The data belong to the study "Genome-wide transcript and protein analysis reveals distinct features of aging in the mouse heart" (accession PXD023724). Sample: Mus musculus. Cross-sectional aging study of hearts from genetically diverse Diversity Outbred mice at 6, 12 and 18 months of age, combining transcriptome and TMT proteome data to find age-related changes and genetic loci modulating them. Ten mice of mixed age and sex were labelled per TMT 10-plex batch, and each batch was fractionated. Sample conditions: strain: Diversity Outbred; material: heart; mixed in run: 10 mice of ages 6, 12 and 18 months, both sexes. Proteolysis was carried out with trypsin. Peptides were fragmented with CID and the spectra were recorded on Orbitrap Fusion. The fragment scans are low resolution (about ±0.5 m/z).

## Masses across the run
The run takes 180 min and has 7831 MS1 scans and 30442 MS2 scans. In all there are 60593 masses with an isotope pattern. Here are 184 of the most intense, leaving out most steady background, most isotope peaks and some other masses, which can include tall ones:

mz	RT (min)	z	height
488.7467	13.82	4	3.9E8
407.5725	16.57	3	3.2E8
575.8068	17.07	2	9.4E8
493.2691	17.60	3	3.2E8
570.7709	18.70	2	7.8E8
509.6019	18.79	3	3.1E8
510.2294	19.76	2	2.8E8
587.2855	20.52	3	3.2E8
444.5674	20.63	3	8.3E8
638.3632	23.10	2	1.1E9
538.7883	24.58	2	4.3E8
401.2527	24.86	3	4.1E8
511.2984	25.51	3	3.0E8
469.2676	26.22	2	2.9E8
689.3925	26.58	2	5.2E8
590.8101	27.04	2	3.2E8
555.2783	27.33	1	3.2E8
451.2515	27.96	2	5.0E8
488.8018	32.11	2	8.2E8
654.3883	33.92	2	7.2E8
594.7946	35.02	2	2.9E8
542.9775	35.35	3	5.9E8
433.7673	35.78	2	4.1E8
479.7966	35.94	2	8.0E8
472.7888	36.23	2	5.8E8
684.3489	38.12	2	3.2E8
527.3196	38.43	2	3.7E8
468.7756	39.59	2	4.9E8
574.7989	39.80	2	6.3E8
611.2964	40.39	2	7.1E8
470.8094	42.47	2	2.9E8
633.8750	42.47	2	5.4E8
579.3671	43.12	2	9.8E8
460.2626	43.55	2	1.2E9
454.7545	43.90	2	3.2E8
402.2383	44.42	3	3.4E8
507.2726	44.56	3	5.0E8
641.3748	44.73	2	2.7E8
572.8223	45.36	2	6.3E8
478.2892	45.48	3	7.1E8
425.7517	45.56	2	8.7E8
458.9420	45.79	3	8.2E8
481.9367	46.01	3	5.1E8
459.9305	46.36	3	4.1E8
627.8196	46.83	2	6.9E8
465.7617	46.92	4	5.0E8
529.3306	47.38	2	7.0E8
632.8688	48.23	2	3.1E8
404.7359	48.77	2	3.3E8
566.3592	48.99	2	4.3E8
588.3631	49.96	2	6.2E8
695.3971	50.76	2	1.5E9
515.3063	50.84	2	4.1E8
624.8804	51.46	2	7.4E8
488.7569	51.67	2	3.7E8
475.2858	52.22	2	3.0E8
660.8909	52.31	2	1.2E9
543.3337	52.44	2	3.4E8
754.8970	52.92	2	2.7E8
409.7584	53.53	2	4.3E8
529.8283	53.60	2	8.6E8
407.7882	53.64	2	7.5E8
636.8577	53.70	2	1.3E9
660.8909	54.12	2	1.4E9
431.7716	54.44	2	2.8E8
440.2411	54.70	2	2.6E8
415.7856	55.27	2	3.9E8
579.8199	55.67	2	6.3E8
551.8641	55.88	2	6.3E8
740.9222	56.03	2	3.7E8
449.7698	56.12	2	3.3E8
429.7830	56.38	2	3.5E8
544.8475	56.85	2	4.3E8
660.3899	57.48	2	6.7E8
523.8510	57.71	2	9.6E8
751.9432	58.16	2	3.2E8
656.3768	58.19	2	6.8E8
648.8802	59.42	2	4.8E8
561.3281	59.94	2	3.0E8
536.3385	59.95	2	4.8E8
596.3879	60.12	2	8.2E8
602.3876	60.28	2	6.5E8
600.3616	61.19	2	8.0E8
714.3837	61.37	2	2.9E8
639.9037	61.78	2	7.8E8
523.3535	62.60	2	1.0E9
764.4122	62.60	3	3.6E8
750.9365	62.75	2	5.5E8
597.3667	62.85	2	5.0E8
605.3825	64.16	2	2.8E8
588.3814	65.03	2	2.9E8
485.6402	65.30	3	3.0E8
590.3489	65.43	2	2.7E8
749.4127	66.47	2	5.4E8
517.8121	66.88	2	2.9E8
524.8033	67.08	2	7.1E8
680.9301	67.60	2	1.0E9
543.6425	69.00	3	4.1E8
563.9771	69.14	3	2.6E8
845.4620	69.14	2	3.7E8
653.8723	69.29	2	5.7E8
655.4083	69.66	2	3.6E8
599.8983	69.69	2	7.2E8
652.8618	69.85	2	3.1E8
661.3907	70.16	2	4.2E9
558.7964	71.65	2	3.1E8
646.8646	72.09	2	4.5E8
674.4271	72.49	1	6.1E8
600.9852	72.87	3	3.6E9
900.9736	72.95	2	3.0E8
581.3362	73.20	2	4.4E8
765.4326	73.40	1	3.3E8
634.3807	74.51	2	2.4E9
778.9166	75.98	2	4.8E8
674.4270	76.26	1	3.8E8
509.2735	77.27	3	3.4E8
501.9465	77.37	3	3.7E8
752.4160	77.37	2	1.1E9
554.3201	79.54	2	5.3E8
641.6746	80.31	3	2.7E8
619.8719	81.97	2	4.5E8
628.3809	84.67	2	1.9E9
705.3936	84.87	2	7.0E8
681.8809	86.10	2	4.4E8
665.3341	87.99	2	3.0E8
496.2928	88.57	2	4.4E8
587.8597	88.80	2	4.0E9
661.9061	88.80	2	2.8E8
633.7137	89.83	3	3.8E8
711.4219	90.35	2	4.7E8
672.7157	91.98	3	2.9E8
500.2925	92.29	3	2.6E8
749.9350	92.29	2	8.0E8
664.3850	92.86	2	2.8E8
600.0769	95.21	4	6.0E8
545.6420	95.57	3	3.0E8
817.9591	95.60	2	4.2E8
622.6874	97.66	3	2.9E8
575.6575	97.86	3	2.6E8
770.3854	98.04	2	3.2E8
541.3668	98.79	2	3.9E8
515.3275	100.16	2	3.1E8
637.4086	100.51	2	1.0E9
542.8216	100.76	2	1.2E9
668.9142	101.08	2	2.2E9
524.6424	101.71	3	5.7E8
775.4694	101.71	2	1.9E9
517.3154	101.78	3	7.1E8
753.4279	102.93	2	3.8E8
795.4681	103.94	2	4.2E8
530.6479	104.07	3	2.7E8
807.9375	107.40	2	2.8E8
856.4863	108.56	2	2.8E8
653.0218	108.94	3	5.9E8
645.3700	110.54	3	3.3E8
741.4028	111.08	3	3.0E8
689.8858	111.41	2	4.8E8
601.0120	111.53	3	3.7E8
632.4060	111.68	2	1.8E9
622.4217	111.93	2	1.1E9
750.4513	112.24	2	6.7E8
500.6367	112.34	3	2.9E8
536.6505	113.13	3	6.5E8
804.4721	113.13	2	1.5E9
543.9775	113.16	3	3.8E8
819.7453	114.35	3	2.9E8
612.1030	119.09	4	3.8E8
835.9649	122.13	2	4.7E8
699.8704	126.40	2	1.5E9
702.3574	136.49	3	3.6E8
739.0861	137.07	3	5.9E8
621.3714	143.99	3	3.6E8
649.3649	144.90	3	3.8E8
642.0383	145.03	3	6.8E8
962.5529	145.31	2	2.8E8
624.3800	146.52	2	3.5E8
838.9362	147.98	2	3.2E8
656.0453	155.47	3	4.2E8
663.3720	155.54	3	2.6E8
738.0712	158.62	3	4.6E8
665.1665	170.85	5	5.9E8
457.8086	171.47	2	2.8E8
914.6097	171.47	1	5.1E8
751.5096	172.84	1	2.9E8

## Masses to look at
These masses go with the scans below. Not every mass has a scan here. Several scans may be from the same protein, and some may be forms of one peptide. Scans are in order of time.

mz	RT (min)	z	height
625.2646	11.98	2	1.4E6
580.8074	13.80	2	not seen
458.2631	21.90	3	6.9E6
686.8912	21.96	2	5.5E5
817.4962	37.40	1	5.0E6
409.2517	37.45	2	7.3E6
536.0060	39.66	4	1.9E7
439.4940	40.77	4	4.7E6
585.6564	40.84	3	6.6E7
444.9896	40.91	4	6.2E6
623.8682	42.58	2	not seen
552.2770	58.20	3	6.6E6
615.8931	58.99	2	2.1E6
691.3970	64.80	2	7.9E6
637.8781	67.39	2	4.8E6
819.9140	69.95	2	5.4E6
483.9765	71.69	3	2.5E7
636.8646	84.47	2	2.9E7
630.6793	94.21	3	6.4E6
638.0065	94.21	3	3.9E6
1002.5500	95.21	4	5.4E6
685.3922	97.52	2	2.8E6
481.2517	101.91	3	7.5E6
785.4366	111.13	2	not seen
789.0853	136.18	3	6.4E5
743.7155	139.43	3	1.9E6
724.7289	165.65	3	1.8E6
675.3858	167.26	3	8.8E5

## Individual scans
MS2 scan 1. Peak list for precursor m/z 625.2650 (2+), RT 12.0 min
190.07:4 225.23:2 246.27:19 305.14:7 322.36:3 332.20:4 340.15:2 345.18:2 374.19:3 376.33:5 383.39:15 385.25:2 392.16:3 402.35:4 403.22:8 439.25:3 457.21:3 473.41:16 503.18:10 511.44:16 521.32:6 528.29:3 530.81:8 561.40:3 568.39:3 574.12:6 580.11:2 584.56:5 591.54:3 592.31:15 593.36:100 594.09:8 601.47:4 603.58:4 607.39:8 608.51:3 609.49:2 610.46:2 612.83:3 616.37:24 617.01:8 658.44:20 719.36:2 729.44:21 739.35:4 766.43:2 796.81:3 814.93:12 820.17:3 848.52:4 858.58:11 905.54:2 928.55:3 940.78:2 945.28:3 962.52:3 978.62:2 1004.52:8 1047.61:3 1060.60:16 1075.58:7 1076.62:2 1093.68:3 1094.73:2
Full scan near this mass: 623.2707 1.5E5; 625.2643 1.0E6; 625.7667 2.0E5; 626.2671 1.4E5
Identified fragments: 246.27: y2 +AR, 383.39: y3 +H, 511.44: y4 +Q, 658.44: y5 +F, 729.44: y6 +A, 858.58: y7 +E, 473.41: y8(2+) +S, 1060.60: y9 +D, 190.07: b1 +[+42.0106]-M[+15.9949], 305.14: b2 +D, 392.16: b3 +S, 521.32: b4 +E, 592.31: b5 +A, 739.35: b6 +F, 1004.52: b8 +QH, 1075.58: b9 +A, 928.55: y8-17, 374.19: b3-18, 503.18: b4-18, 616.37: precursor-18(2+), 1076.62: b9+i
Likeliest peptide: [+42.0106]-M[+15.9949]DSEAFQHAR (0.99)

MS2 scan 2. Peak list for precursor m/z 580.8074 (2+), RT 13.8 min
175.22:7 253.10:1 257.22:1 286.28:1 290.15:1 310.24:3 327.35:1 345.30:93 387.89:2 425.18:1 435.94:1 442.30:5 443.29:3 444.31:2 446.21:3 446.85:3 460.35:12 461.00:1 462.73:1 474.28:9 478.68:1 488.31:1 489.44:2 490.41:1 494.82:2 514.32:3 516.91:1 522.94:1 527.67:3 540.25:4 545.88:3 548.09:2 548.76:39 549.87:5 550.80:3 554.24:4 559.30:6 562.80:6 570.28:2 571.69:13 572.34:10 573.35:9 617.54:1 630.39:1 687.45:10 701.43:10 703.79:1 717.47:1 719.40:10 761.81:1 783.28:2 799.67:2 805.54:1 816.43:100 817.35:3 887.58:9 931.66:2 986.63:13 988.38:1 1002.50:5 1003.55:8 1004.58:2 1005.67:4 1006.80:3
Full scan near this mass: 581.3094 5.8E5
Identified fragments: 175.22: y1 +R, 460.35: y4 +N[+0.9840]AV, 687.45: y6 +VQ, 474.28: b2 +[+229.1629]-DE, 573.35: b3 +V, 701.43: b4 +Q, 887.58: b6 +N[+0.9840]A, 986.63: b7 +V, 442.30: y4-18, 446.21: a2, 345.30: y3 or b1, 816.43: y7 or b5, 571.69: precursor-18(2+)
Likeliest peptide: [+229.1629]-DEVQN[+0.9840]AVR (0.95)

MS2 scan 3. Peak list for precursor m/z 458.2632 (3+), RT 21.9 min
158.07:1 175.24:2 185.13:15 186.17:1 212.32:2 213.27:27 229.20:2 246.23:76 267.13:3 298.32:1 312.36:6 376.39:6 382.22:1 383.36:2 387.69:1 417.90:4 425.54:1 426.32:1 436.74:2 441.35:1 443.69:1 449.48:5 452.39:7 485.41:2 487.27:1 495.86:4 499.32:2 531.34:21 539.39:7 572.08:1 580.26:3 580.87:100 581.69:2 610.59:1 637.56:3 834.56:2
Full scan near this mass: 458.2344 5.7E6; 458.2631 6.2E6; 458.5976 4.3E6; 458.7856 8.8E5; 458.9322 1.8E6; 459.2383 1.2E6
Identified fragments: 376.39: y1 +K[+229.1629], 539.39: y2 +Y, 495.86: y6(2+), 531.34: y7(2+) +A, 580.87: y8(2+) +V, 637.56: y9(2+) +L, 213.27: b2 +VL, 312.36: b3 +V, 834.56: b8, 417.90: b8(2+), 499.32: b9(2+) +Y, 185.13: a2, 452.39: precursor-18(3+)
Likeliest peptide: VLVAQHDAYK[+229.1629] (0.99)

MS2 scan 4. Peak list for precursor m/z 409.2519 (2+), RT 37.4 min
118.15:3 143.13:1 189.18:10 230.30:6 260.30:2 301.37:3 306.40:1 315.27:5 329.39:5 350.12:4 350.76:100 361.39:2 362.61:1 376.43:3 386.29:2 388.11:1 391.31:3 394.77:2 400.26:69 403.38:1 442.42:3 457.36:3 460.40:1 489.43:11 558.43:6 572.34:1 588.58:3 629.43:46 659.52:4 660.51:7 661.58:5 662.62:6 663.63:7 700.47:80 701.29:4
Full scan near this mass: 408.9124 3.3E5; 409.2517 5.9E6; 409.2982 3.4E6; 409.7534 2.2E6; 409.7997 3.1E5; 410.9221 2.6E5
Identified fragments: 118.15: y1 +V, 189.18: y2 +A, 260.30: y3 +A, 361.39: y4 +T, 489.43: y6 +GA, 329.39: b1 +[+229.1629]-V, 386.29: b2 +G, 457.36: b3 +A, 558.43: b4 +T, 629.43: b5 +A, 700.47: b6 +A, 301.37: a1, 400.26: precursor-18(2+), 701.29: b6+i
Likeliest peptide: [+229.1629]-VGATAAV (0.99)

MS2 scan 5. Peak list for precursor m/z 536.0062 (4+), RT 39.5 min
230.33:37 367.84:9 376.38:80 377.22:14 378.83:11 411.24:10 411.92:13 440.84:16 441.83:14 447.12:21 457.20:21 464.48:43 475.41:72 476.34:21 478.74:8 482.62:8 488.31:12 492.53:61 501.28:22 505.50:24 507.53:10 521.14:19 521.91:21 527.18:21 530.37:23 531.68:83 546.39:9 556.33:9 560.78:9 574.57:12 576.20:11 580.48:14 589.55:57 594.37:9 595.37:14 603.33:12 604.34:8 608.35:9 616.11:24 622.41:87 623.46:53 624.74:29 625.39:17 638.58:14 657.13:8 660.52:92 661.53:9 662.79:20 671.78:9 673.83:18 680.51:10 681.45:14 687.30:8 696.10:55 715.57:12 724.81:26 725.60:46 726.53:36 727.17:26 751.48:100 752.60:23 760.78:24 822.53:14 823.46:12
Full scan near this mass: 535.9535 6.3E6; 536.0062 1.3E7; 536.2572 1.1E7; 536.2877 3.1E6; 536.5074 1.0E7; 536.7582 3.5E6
Identified fragments: nothing assigned
Likeliest peptide: none found

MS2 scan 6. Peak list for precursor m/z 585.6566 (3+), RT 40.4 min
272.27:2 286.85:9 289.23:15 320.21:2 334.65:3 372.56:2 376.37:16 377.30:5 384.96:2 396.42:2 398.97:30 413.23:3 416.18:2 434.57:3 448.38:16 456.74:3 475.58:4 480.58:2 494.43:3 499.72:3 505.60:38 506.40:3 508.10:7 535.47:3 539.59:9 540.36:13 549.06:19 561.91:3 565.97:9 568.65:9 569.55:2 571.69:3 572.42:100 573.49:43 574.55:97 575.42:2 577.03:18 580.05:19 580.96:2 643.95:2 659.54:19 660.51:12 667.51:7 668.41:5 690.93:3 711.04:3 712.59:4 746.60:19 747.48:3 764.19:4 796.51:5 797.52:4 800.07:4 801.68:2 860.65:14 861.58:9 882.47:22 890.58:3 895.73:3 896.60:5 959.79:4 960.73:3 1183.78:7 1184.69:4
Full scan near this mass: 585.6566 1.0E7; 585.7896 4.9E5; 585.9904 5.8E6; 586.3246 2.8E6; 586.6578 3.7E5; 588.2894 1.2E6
Identified fragments: 376.37: y1 +K[+229.1629], 475.58: y2 +V, 572.42: y3 +P, 286.85: y3(2+), 659.54: y4 +S, 746.60: y5 +S, 860.65: y6 +N, 959.79: y7 +V, 480.58: y7(2+), 667.51: b3 +[+229.1629]-NWH, 796.51: b4 +E, 398.97: b4(2+), 448.38: b5(2+) +V, 505.60: b6(2+) +N, 549.06: b7(2+) +S, 1183.78: b8 +S, 580.05: precursor-18(3+), 377.30: y1+i, 573.49: y3+i, 747.48: y5+i, 861.58: y6+i, 960.73: y7+i, 1184.69: b8+i
Likeliest peptide: [+229.1629]-NWHEVNSSPVK[+229.1629] (0.99)

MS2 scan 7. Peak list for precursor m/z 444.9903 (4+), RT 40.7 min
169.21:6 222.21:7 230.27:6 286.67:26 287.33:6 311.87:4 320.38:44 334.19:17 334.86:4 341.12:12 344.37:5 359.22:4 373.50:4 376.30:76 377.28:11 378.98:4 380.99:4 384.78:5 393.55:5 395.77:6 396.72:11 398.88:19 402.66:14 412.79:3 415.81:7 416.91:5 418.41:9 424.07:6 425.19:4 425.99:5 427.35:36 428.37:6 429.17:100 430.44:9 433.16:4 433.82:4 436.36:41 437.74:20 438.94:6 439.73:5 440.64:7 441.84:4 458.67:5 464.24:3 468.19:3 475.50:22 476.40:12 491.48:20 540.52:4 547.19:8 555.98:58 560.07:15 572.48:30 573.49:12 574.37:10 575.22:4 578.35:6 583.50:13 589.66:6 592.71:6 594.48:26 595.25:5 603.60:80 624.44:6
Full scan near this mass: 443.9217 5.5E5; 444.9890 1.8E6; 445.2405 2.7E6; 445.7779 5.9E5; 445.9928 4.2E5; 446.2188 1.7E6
Identified fragments: nothing assigned
Likeliest peptide: unknown

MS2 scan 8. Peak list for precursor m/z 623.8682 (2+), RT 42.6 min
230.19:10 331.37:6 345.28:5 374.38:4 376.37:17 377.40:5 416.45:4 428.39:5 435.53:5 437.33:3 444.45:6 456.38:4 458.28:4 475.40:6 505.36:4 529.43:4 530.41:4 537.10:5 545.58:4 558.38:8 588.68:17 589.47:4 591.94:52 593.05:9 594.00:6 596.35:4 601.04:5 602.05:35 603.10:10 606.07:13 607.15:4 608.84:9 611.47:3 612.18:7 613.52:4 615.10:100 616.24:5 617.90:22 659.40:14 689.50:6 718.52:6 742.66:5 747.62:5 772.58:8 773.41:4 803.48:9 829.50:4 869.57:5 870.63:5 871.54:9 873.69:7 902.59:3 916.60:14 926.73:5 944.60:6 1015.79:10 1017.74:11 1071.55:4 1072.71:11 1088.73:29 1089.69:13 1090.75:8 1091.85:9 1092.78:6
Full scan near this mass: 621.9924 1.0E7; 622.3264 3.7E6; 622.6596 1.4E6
Identified fragments: 374.38: y4, 475.40: y5 +T, 689.50: y7 +TI, 345.28: y7(2+), 803.48: y8 +N, 916.60: y9 +L, 331.37: b1 +[+229.1629]-T, 444.45: b2 +L, 558.38: b3 +N, 659.40: b4 +T, 772.58: b5 +I, 873.69: b6 +T, 944.60: b7 +A, 1015.79: b8 +A, 1072.71: b9 +G, 458.28: y5-17, 416.45: a2, 615.10: precursor-18(2+), 773.41: b5+i
Likeliest peptide: [+229.1629]-TLNTITAAGR (0.99)

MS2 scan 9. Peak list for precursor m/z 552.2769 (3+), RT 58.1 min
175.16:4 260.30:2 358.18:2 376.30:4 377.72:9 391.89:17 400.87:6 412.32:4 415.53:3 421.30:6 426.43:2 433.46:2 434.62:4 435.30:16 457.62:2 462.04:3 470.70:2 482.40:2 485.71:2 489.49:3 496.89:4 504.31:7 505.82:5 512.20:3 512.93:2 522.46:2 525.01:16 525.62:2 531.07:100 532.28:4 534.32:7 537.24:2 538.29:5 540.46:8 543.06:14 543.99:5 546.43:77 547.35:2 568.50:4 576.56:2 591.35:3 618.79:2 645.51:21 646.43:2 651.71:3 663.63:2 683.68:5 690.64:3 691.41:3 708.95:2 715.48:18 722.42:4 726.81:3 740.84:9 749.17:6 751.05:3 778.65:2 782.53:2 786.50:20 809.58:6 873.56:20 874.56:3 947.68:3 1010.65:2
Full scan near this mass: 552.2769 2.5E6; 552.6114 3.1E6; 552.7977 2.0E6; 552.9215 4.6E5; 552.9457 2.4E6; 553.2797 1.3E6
Identified fragments: 175.16: y1 +R, 421.30: y3 +FV, 568.50: y4 +M[+15.9949], 715.48: y5 +F, 786.50: y6 +A, 873.56: y7 +S, 1010.65: y8 +H, 505.82: y8(2+), 645.51: b5, 782.53: b6 +H, 391.89: b6(2+), 435.30: b7(2+) +S, 691.41: b11(2+), 740.84: b12(2+) +V, 546.43: precursor-18(3+), 646.43: b5+i, 874.56: y7+i
Likeliest peptide: [+229.1629]-GGVSDHSAFM[+15.9949]FVR (0.99)

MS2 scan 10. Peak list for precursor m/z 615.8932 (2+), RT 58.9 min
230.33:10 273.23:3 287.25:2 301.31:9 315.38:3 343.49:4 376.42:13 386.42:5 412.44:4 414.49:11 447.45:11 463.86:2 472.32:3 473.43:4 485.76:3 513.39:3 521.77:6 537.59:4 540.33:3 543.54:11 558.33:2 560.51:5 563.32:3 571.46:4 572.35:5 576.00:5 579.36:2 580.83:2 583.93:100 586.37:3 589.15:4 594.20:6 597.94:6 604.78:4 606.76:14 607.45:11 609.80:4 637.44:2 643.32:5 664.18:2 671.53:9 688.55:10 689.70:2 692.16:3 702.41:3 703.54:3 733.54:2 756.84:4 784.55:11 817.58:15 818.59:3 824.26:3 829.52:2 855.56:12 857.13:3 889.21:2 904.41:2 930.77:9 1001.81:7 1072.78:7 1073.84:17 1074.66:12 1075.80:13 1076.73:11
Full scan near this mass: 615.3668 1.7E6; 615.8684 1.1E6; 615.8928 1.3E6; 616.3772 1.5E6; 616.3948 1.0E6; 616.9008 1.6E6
Identified fragments: 376.42: y1 +K[+229.1629], 447.45: y2 +A, 560.51: y3 +L, 688.55: y4 +Q, 817.58: y5 +E, 930.77: y6 +I, 301.31: b1 +[+229.1629]-A, 414.49: b2 +I, 671.53: b4 +EQ, 784.55: b5 +L, 855.56: b6 +A, 386.42: a2, 543.54: b3 or y3-17, 606.76: precursor-18(2+), 689.70: y4+i, 818.59: y5+i
Likeliest peptide: [+229.1629]-AIEQLAK[+229.1629] (0.50); alternatively [+229.1629]-ALEQIAK[+229.1629] (0.50)

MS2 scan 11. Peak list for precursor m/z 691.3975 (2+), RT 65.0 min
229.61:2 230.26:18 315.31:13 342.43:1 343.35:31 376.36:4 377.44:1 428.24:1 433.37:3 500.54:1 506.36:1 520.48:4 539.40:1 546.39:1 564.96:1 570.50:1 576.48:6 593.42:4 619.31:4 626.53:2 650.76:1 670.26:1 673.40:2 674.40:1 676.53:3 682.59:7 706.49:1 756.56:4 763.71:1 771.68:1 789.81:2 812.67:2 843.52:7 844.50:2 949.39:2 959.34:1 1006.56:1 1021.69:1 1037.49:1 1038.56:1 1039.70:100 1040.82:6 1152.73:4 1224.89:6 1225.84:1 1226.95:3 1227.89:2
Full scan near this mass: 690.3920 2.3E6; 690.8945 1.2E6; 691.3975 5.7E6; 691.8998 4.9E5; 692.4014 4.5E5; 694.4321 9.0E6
Identified fragments: 376.36: y1 +K[+229.1629], 433.37: y2 +G, 593.42: y3 +C[+57.0215], 756.56: y4 +Y, 843.52: y5 +S, 1039.70: y7 +PV, 520.48: y7(2+), 343.35: b1 +[+229.1629]-I, 626.53: b4 +PVS, 576.48: y3-17, 315.31: a1, 682.59: precursor-18(2+), 377.44: y1+i, 844.50: y5+i, 1040.82: y7+i
Likeliest peptide: [+229.1629]-IPVSYC[+57.0215]GK[+229.1629] (0.99)

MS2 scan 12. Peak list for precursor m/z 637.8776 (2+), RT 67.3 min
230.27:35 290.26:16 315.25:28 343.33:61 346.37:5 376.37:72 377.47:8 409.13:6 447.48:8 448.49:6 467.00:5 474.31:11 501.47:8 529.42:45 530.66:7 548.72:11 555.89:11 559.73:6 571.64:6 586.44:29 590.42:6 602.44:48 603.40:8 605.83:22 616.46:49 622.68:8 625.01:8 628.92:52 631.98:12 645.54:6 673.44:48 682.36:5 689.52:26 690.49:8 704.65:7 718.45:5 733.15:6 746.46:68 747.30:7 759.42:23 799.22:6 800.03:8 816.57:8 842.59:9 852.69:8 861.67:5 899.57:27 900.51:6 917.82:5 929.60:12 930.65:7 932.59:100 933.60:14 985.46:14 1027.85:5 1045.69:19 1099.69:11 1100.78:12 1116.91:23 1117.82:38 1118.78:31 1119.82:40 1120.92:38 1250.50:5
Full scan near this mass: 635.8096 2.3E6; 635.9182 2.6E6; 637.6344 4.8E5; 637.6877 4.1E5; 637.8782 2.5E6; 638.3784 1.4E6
Identified fragments: 376.37: y1 +K[+229.1629], 602.44: y3 +PE, 689.52: y4 +S, 746.46: y5 +G, 932.59: y6 +W, 467.00: y6(2+), 343.33: b1 +[+229.1629]-L, 529.42: b2 +W, 586.44: b3 +G, 673.44: b4 +S, 899.57: b6 +PE, 315.25: a1, 501.47: a2, 645.54: a4, 628.92: precursor-18(2+), 377.47: y1+i, 603.40: y3+i, 690.49: y4+i, 747.30: y5+i, 900.51: b6+i, 933.60: y6+i
Likeliest peptide: [+229.1629]-LWGSPEK[+229.1629] (0.95)

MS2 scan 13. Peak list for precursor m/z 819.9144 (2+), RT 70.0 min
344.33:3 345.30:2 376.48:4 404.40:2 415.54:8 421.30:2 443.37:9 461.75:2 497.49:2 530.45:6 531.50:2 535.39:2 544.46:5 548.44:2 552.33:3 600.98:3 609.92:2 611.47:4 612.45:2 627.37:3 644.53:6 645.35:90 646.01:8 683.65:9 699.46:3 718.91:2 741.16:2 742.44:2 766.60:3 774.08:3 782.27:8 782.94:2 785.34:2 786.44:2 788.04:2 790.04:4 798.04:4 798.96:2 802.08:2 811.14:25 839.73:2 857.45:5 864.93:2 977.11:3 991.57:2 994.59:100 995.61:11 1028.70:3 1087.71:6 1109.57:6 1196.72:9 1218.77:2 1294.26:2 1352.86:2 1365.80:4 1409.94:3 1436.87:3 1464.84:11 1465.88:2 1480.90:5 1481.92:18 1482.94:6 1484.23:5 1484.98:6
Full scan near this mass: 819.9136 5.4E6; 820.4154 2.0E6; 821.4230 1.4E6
Compared with scan 9, the neutral mass is about 15.99 Da lighter. Recurring here: that scan's b5, b6 and y3. Moved by the same mass, divided by the ion's charge: scan 9's b11(2+) to 683.65, y4 to 552.33, y5 to 699.46, y7 to 857.45, y8 to 994.59.
Identified fragments: 421.30: y3 +FVR, 552.33: y4 +M, 699.46: y5 +F, 857.45: y7 +SA, 994.59: y8 +H, 1109.57: y9 +D, 1196.72: y10 +S, 1352.86: y12 +GV, 344.33: b2 +[+229.1629]-GG, 443.37: b3 +V, 530.45: b4 +S, 645.35: b5 +D, 782.27: b6 +H, 1087.71: b9 +SAF, 1218.77: b10 +M, 1365.80: b11 +F, 683.65: b11(2+), 1464.84: b12 +V, 404.40: y3-17, 535.39: y4-17, 627.37: b5-18, 415.54: a3, 1436.87: a12, 811.14: precursor-18(2+), 531.50: b4+i, 995.61: y8+i, 1465.88: b12+i
Likeliest peptide: [+229.1629]-GGVSDHSAFMFVR (0.99)

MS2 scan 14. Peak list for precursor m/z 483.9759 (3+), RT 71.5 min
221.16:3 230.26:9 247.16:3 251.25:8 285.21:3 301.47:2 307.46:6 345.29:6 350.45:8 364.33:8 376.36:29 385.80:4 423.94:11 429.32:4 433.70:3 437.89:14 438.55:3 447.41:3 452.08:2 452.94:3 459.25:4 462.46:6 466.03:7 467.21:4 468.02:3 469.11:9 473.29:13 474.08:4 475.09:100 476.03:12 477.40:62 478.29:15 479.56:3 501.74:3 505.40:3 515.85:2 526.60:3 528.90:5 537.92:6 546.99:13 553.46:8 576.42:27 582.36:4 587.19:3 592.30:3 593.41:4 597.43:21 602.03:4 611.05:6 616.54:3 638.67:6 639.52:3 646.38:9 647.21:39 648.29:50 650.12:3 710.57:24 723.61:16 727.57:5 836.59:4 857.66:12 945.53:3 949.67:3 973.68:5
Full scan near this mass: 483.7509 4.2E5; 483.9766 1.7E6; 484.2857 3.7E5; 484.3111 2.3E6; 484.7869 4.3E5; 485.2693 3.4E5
Identified fragments: 376.36: y1 +K[+229.1629], 477.40: y2 +T, 576.42: y3 +V, 723.61: y4 +F, 836.59: y5 +I, 949.67: y6 +I, 475.09: y6(2+), 553.46: y7(2+) +R, 345.29: b1 +[+229.1629]-D, 251.25: b2(2+) +R, 727.57: b4 +II, 364.33: b4(2+), 437.89: b5(2+) +F, 973.68: b6 +V, 537.92: b7(2+) +T, 597.43: b3-17, 473.29: a2
Likeliest peptide: [+229.1629]-DRIIFVTK[+229.1629] (0.99)

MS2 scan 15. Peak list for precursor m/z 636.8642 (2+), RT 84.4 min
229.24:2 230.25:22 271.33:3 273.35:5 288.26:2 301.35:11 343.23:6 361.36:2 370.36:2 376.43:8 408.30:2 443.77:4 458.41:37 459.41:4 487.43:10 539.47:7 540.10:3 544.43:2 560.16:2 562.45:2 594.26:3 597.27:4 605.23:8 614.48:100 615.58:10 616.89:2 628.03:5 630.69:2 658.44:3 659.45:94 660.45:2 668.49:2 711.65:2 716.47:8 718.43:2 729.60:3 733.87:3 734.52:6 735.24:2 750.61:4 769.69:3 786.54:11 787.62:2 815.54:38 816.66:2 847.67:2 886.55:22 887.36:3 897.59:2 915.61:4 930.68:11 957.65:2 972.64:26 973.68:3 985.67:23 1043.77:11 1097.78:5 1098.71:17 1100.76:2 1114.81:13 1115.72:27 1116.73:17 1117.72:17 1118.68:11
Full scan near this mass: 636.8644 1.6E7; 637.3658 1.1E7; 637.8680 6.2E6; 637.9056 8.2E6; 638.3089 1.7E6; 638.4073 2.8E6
Identified fragments: 288.26: y2 +LR, 458.41: y4 +AV, 614.48: y6 +GV, 729.60: y7 +D, 786.54: y8 +G, 972.64: y9 +W, 301.35: b1 +[+229.1629]-A, 487.43: b2 +W, 544.43: b3 +G, 659.45: b4 +D, 716.47: b5 +G, 815.54: b6 +V, 886.55: b7 +A, 985.67: b8 +V, 1098.71: b9 +L, 271.33: y2-17, 370.36: y3-17, 539.47: y5-18, 273.35: a1, 628.03: precursor-18(2+), 615.58: y6+i, 660.45: b4+i, 816.66: b6+i, 887.36: b7+i, 973.68: y9+i
Likeliest peptide: [+229.1629]-AWGDGVAVLR (0.99)

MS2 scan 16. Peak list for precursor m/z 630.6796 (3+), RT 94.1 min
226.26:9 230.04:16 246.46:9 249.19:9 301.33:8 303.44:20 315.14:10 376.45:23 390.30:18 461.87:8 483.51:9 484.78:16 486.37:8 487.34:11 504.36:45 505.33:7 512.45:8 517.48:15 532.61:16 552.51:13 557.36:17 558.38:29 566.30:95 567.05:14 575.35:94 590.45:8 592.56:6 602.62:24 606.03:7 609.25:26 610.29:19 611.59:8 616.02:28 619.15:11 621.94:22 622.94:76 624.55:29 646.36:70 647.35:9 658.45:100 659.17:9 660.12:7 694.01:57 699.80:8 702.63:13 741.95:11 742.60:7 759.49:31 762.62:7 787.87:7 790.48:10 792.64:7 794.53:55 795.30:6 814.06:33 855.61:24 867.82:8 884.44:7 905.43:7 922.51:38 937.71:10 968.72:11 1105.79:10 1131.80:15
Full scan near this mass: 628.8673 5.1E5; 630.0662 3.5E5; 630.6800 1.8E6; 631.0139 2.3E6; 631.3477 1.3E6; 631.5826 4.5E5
Identified fragments: 390.30: y4, 504.36: y5 +N, 575.35: y6 +A, 646.36: y7 +A, 759.49: y8 +L, 922.51: y9 +Y, 461.87: y9(2+), 517.48: b3 +[+229.1629]-TEG, 855.61: b6 +IPQ, 968.72: b7 +I, 1131.80: b8 +Y, 566.30: b8(2+), 622.94: b9(2+) +L, 658.45: b10(2+) +A, 694.01: b11(2+) +A, 794.53: b13(2+) +NS, 487.34: y5-17, 558.38: y6-17, 905.43: y9-17, 621.94: y12-18(2+), 741.95: b12-18(2+), 814.06: b14-18(2+), 557.36: y6-18 or b8-18(2+), 505.33: y5+i, 647.35: y7+i
Likeliest peptide: [+229.1629]-TEGIPQIYLAANSGAR (0.99)

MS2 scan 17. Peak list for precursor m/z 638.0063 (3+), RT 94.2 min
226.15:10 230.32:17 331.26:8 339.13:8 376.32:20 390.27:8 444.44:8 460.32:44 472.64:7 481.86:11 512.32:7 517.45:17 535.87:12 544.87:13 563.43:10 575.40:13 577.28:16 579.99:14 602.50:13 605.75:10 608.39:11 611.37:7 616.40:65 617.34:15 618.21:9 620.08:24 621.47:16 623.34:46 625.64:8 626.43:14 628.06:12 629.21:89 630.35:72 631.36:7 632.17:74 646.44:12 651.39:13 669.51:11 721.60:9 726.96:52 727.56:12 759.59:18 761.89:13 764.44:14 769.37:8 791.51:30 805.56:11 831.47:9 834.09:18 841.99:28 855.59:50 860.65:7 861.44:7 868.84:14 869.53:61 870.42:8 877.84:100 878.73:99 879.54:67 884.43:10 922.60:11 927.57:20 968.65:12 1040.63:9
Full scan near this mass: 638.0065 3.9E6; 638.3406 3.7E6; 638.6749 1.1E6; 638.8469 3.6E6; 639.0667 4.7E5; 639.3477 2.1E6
Identified fragments: nothing assigned
Likeliest peptide: unknown

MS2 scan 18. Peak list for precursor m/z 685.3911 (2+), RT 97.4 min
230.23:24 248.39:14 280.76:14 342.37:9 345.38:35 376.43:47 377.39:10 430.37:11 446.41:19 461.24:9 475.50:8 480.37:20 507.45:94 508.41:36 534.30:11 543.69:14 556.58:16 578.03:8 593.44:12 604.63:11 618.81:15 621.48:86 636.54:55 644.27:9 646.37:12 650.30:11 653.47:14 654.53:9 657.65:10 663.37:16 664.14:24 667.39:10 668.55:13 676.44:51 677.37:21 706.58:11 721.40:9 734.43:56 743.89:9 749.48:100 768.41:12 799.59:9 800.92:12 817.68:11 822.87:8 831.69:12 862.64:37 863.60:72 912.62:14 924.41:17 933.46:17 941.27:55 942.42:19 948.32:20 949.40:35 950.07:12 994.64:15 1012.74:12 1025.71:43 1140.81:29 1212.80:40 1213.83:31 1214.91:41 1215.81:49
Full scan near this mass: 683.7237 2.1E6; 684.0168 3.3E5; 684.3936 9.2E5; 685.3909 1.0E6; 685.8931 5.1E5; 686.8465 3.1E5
Identified fragments: 376.43: y1 +K[+229.1629], 507.45: y2 +M, 636.54: y3 +E, 749.48: y4 +L, 862.64: y5 +L, 1025.71: y6 +Y, 345.38: b1 +[+229.1629]-D, 621.48: b3 +YL, 734.43: b4 +L, 863.60: b5 +E, 994.64: b6 +M, 480.37: a2, 593.44: a3, 706.58: a4, 676.44: precursor-18(2+), 377.39: y1+i
Likeliest peptide: [+229.1629]-DYLLEMK[+229.1629] (0.99)

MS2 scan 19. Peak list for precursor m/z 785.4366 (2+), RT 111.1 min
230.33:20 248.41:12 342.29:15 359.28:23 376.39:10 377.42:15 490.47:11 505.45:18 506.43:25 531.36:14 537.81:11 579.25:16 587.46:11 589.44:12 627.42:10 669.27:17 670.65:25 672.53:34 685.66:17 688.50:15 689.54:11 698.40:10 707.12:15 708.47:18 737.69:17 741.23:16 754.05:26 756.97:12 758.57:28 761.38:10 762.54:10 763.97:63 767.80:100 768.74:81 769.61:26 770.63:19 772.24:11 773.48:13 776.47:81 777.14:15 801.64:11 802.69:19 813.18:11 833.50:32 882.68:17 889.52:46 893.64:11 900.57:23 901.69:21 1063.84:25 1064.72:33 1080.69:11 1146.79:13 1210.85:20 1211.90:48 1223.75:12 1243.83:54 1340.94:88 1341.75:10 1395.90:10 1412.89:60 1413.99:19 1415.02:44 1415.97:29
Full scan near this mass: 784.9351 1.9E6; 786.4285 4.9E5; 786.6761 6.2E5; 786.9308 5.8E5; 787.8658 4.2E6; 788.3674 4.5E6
Identified fragments: nothing assigned
Likeliest peptide: no reliable match

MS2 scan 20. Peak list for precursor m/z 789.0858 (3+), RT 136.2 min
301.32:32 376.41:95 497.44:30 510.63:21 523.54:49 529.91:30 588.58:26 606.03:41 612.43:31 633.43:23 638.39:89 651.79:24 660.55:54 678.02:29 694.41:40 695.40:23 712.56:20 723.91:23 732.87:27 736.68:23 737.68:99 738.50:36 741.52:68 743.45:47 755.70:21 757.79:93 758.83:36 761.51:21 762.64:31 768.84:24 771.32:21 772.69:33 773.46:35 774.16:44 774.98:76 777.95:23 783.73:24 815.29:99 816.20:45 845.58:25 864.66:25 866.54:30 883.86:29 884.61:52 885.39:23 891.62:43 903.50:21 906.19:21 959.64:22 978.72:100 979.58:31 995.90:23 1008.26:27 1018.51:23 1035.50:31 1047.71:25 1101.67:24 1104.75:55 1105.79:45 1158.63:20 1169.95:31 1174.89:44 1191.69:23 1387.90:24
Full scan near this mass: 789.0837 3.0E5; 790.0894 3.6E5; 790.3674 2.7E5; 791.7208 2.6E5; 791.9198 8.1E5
Identified fragments: 376.41: y1 +K[+229.1629], 523.54: y2 +F, 638.39: y3 +D, 737.68: y4 +V, 884.61: y5 +F, 1047.71: y6 +Y, 1104.75: y7 +G, 1191.69: y8 +S, 1387.90: y10 +PV, 694.41: y10(2+), 301.32: b1 +[+229.1629]-A, 497.44: b3 +PV, 660.55: b4 +Y, 891.62: b7 +SGS, 978.72: b8 +S, 741.52: b13(2+), 815.29: b14(2+) +F, 864.66: b15(2+) +V, 995.90: b17(2+) +DF, 738.50: y4+i, 979.58: b8+i, 1105.79: y7+i
Likeliest peptide: [+229.1629]-APVYSGSSPVSGYFVDFK[+229.1629] (0.99)

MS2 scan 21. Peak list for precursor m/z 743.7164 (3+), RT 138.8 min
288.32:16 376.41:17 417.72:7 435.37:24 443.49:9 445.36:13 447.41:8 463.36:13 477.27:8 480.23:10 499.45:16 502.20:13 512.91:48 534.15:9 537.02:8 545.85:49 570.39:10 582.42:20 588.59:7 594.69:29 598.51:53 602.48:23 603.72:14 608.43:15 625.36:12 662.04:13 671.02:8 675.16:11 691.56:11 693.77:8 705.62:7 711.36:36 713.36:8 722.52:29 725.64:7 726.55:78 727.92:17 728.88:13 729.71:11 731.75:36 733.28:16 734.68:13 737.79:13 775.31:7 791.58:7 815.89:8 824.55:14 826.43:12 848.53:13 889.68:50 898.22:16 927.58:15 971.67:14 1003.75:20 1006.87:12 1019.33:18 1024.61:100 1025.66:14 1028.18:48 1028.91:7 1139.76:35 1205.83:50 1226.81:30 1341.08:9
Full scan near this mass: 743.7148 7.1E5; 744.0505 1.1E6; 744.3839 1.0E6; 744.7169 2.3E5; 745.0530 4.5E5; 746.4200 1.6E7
Identified fragments: 288.32: y2 +LR, 435.37: y3 +F, 582.42: y4 +F, 711.36: y5 +E, 826.43: y6 +D, 927.58: y7 +T, 1024.61: y8 +P, 512.91: y8(2+), 1139.76: y9 +D, 570.39: y9(2+), 1226.81: y10 +S, 671.02: y11(2+) +N, 499.45: b3 +[+229.1629]-VGL, 598.51: b4 +V, 726.55: b5 +Q, 889.68: b6 +Y, 1003.75: b7 +N, 545.85: b8(2+) +S, 1205.83: b9 +D, 824.55: b13(2+), 898.22: b14(2+) +F, 971.67: b15(2+) +F, 1028.18: b16(2+) +L, 662.04: y11-18(2+), 537.02: b8-18(2+), 1019.33: b16-18(2+), 737.79: precursor-18(3+), 1025.66: y8+i
Likeliest peptide: [+229.1629]-VGLVQYNSDPTDEFFLR (0.99)

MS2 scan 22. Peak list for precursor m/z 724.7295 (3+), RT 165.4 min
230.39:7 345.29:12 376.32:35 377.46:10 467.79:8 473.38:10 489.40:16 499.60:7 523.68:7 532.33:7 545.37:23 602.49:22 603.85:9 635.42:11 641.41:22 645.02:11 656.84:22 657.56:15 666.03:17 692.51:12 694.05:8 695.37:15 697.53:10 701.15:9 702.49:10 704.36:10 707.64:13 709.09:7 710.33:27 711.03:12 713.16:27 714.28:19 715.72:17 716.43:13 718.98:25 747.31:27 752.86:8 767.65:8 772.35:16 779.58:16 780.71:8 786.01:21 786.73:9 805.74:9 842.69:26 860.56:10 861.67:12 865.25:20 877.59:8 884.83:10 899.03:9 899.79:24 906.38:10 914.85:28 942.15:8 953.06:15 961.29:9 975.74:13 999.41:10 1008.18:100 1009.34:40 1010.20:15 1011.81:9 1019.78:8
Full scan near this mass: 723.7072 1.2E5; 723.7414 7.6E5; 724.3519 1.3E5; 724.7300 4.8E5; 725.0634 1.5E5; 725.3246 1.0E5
Identified fragments: 376.32: y1 +K[+229.1629], 489.40: y2 +I, 602.49: y3 +L, 697.53: y10(2+), 865.25: y13(2+) +TFS, 914.85: y14(2+) +V, 345.29: b1 +[+229.1629]-D, 545.37: b3 +VT, 692.51: b4 +F, 710.33: b11(2+), 786.01: b12(2+) +E[+21.9819], 842.69: b13(2+) +L, 899.03: b14(2+) +I, 718.98: precursor-18(3+), 377.46: y1+i
Likeliest peptide: [+229.1629]-DVTFSPATIEEELIK[+229.1629] plus a sodium ion in place of a proton (+21.982 Da), site not determined (0.90)

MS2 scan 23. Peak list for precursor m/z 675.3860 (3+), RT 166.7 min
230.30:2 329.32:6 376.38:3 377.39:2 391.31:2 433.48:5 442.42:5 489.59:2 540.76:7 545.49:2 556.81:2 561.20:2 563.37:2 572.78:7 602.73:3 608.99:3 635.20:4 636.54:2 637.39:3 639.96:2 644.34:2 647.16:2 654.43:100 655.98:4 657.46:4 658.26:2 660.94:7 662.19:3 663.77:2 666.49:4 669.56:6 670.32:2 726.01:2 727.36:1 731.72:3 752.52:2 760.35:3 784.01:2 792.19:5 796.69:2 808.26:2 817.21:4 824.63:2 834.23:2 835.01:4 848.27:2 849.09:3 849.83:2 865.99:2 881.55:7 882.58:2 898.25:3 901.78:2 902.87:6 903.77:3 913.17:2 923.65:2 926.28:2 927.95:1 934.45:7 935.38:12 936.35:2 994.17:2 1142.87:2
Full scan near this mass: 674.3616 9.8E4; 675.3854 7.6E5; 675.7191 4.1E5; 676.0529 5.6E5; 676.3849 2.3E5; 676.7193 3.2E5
Identified fragments: 376.38: y1 +K[+229.1629], 433.48: y2 +G, 792.19: y13(2+), 329.32: b1 +[+229.1629]-V, 442.42: b2 +I, 669.56: b5 +GGL, 881.55: b7 +PD, 796.69: b13(2+), 882.58: b7+i
Likeliest peptide: [+229.1629]-VIGGLPDVVTIM[+15.9949]EGK[+229.1629] with a sodium ion in place of a proton (+21.982 Da) (unlocalised) (0.40)

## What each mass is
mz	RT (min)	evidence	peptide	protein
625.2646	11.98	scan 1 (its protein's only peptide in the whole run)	[+42.0106]-M[+15.9949]DSEAFQHAR	Ppp1r13l (rests on one peptide)
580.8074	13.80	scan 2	[+229.1629]-DEVQN[+0.9840]AVR	Col6a3
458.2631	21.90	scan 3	VLVAQHDAYK[+229.1629]	Etfa
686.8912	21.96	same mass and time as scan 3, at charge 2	VLVAQHDAYK[+229.1629]	Etfa
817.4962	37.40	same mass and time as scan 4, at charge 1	[+229.1629]-VGATAAV	H2az1 (or a close relative)
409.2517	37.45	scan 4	[+229.1629]-VGATAAV	H2az1 (or a close relative)
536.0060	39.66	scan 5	no label	-
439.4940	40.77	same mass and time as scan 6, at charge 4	[+229.1629]-NWHEVNSSPVK[+229.1629]	Myom2
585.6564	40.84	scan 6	[+229.1629]-NWHEVNSSPVK[+229.1629]	Myom2
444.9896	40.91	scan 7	no label	-
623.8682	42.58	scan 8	[+229.1629]-TLNTITAAGR	Etfa
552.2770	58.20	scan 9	[+229.1629]-GGVSDHSAFM[+15.9949]FVR	Myom2
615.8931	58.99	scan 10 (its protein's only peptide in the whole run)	[+229.1629]-AIEQLAK[+229.1629] (I or L uncertain)	Osgepl1 (rests on one peptide)
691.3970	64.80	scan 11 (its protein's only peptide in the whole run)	[+229.1629]-IPVSYC[+57.0215]GK[+229.1629]	Fbxo40 (rests on one peptide)
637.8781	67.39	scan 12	[+229.1629]-LWGSPEK[+229.1629]	Acacb
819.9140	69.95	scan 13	[+229.1629]-GGVSDHSAFMFVR	Myom2
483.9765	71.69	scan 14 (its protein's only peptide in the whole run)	[+229.1629]-DRIIFVTK[+229.1629]	Chchd4 (rests on one peptide)
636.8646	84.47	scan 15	[+229.1629]-AWGDGVAVLR	Cpt2
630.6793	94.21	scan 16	[+229.1629]-TEGIPQIYLAANSGAR	Acacb
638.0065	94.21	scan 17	no label	-
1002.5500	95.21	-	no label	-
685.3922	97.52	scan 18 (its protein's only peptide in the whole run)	[+229.1629]-DYLLEMK[+229.1629]	Abca8b (or a close relative) (rests on one peptide)
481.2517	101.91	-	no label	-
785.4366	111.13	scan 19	no label	-
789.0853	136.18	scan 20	[+229.1629]-APVYSGSSPVSGYFVDFK[+229.1629]	Myom2
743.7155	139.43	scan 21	[+229.1629]-VGLVQYNSDPTDEFFLR	Col6a3
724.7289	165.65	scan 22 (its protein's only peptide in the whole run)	[+229.1629]-DVTFSPATIEEELIK[+229.1629] plus a sodium ion in place of a proton (+21.982 Da), site not determined	Manf (rests on one peptide)
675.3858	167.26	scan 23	[+229.1629]-VIGGLPDVVTIM[+15.9949]EGK[+229.1629] plus a sodium ion in place of a proton (+21.982 Da), site not determined (only a guess)	Myom2, if the peptide is right

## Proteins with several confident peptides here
- Scans 2 and 21: 2 peptides of Collagen alpha-3(VI) chain (Col6a3, E9PWQ3). These scans cover residues 1290-1297 and 1675-1691 of its 3284 residues.
- Scans 3 and 8: 2 peptides of Electron transfer flavoprotein subunit alpha, mitochondrial (Etfa, Q99LC5). These scans cover residues 37-46 and 76-85 of its 333 residues.
- Scans 6, 9, 13 and 20: 3 peptides of Myomesin 2 (Myom2, Q14BI5). These scans cover residues 361-373, 756-766 and 835-852 of its 1463 residues. Scan 23 may belong here too.
- Scans 12 and 16: 2 peptides of Acetyl-CoA carboxylase 2 (Acacb, E9Q4Z2). These scans cover residues 1721-1727 and 1809-1824 of its 2448 residues.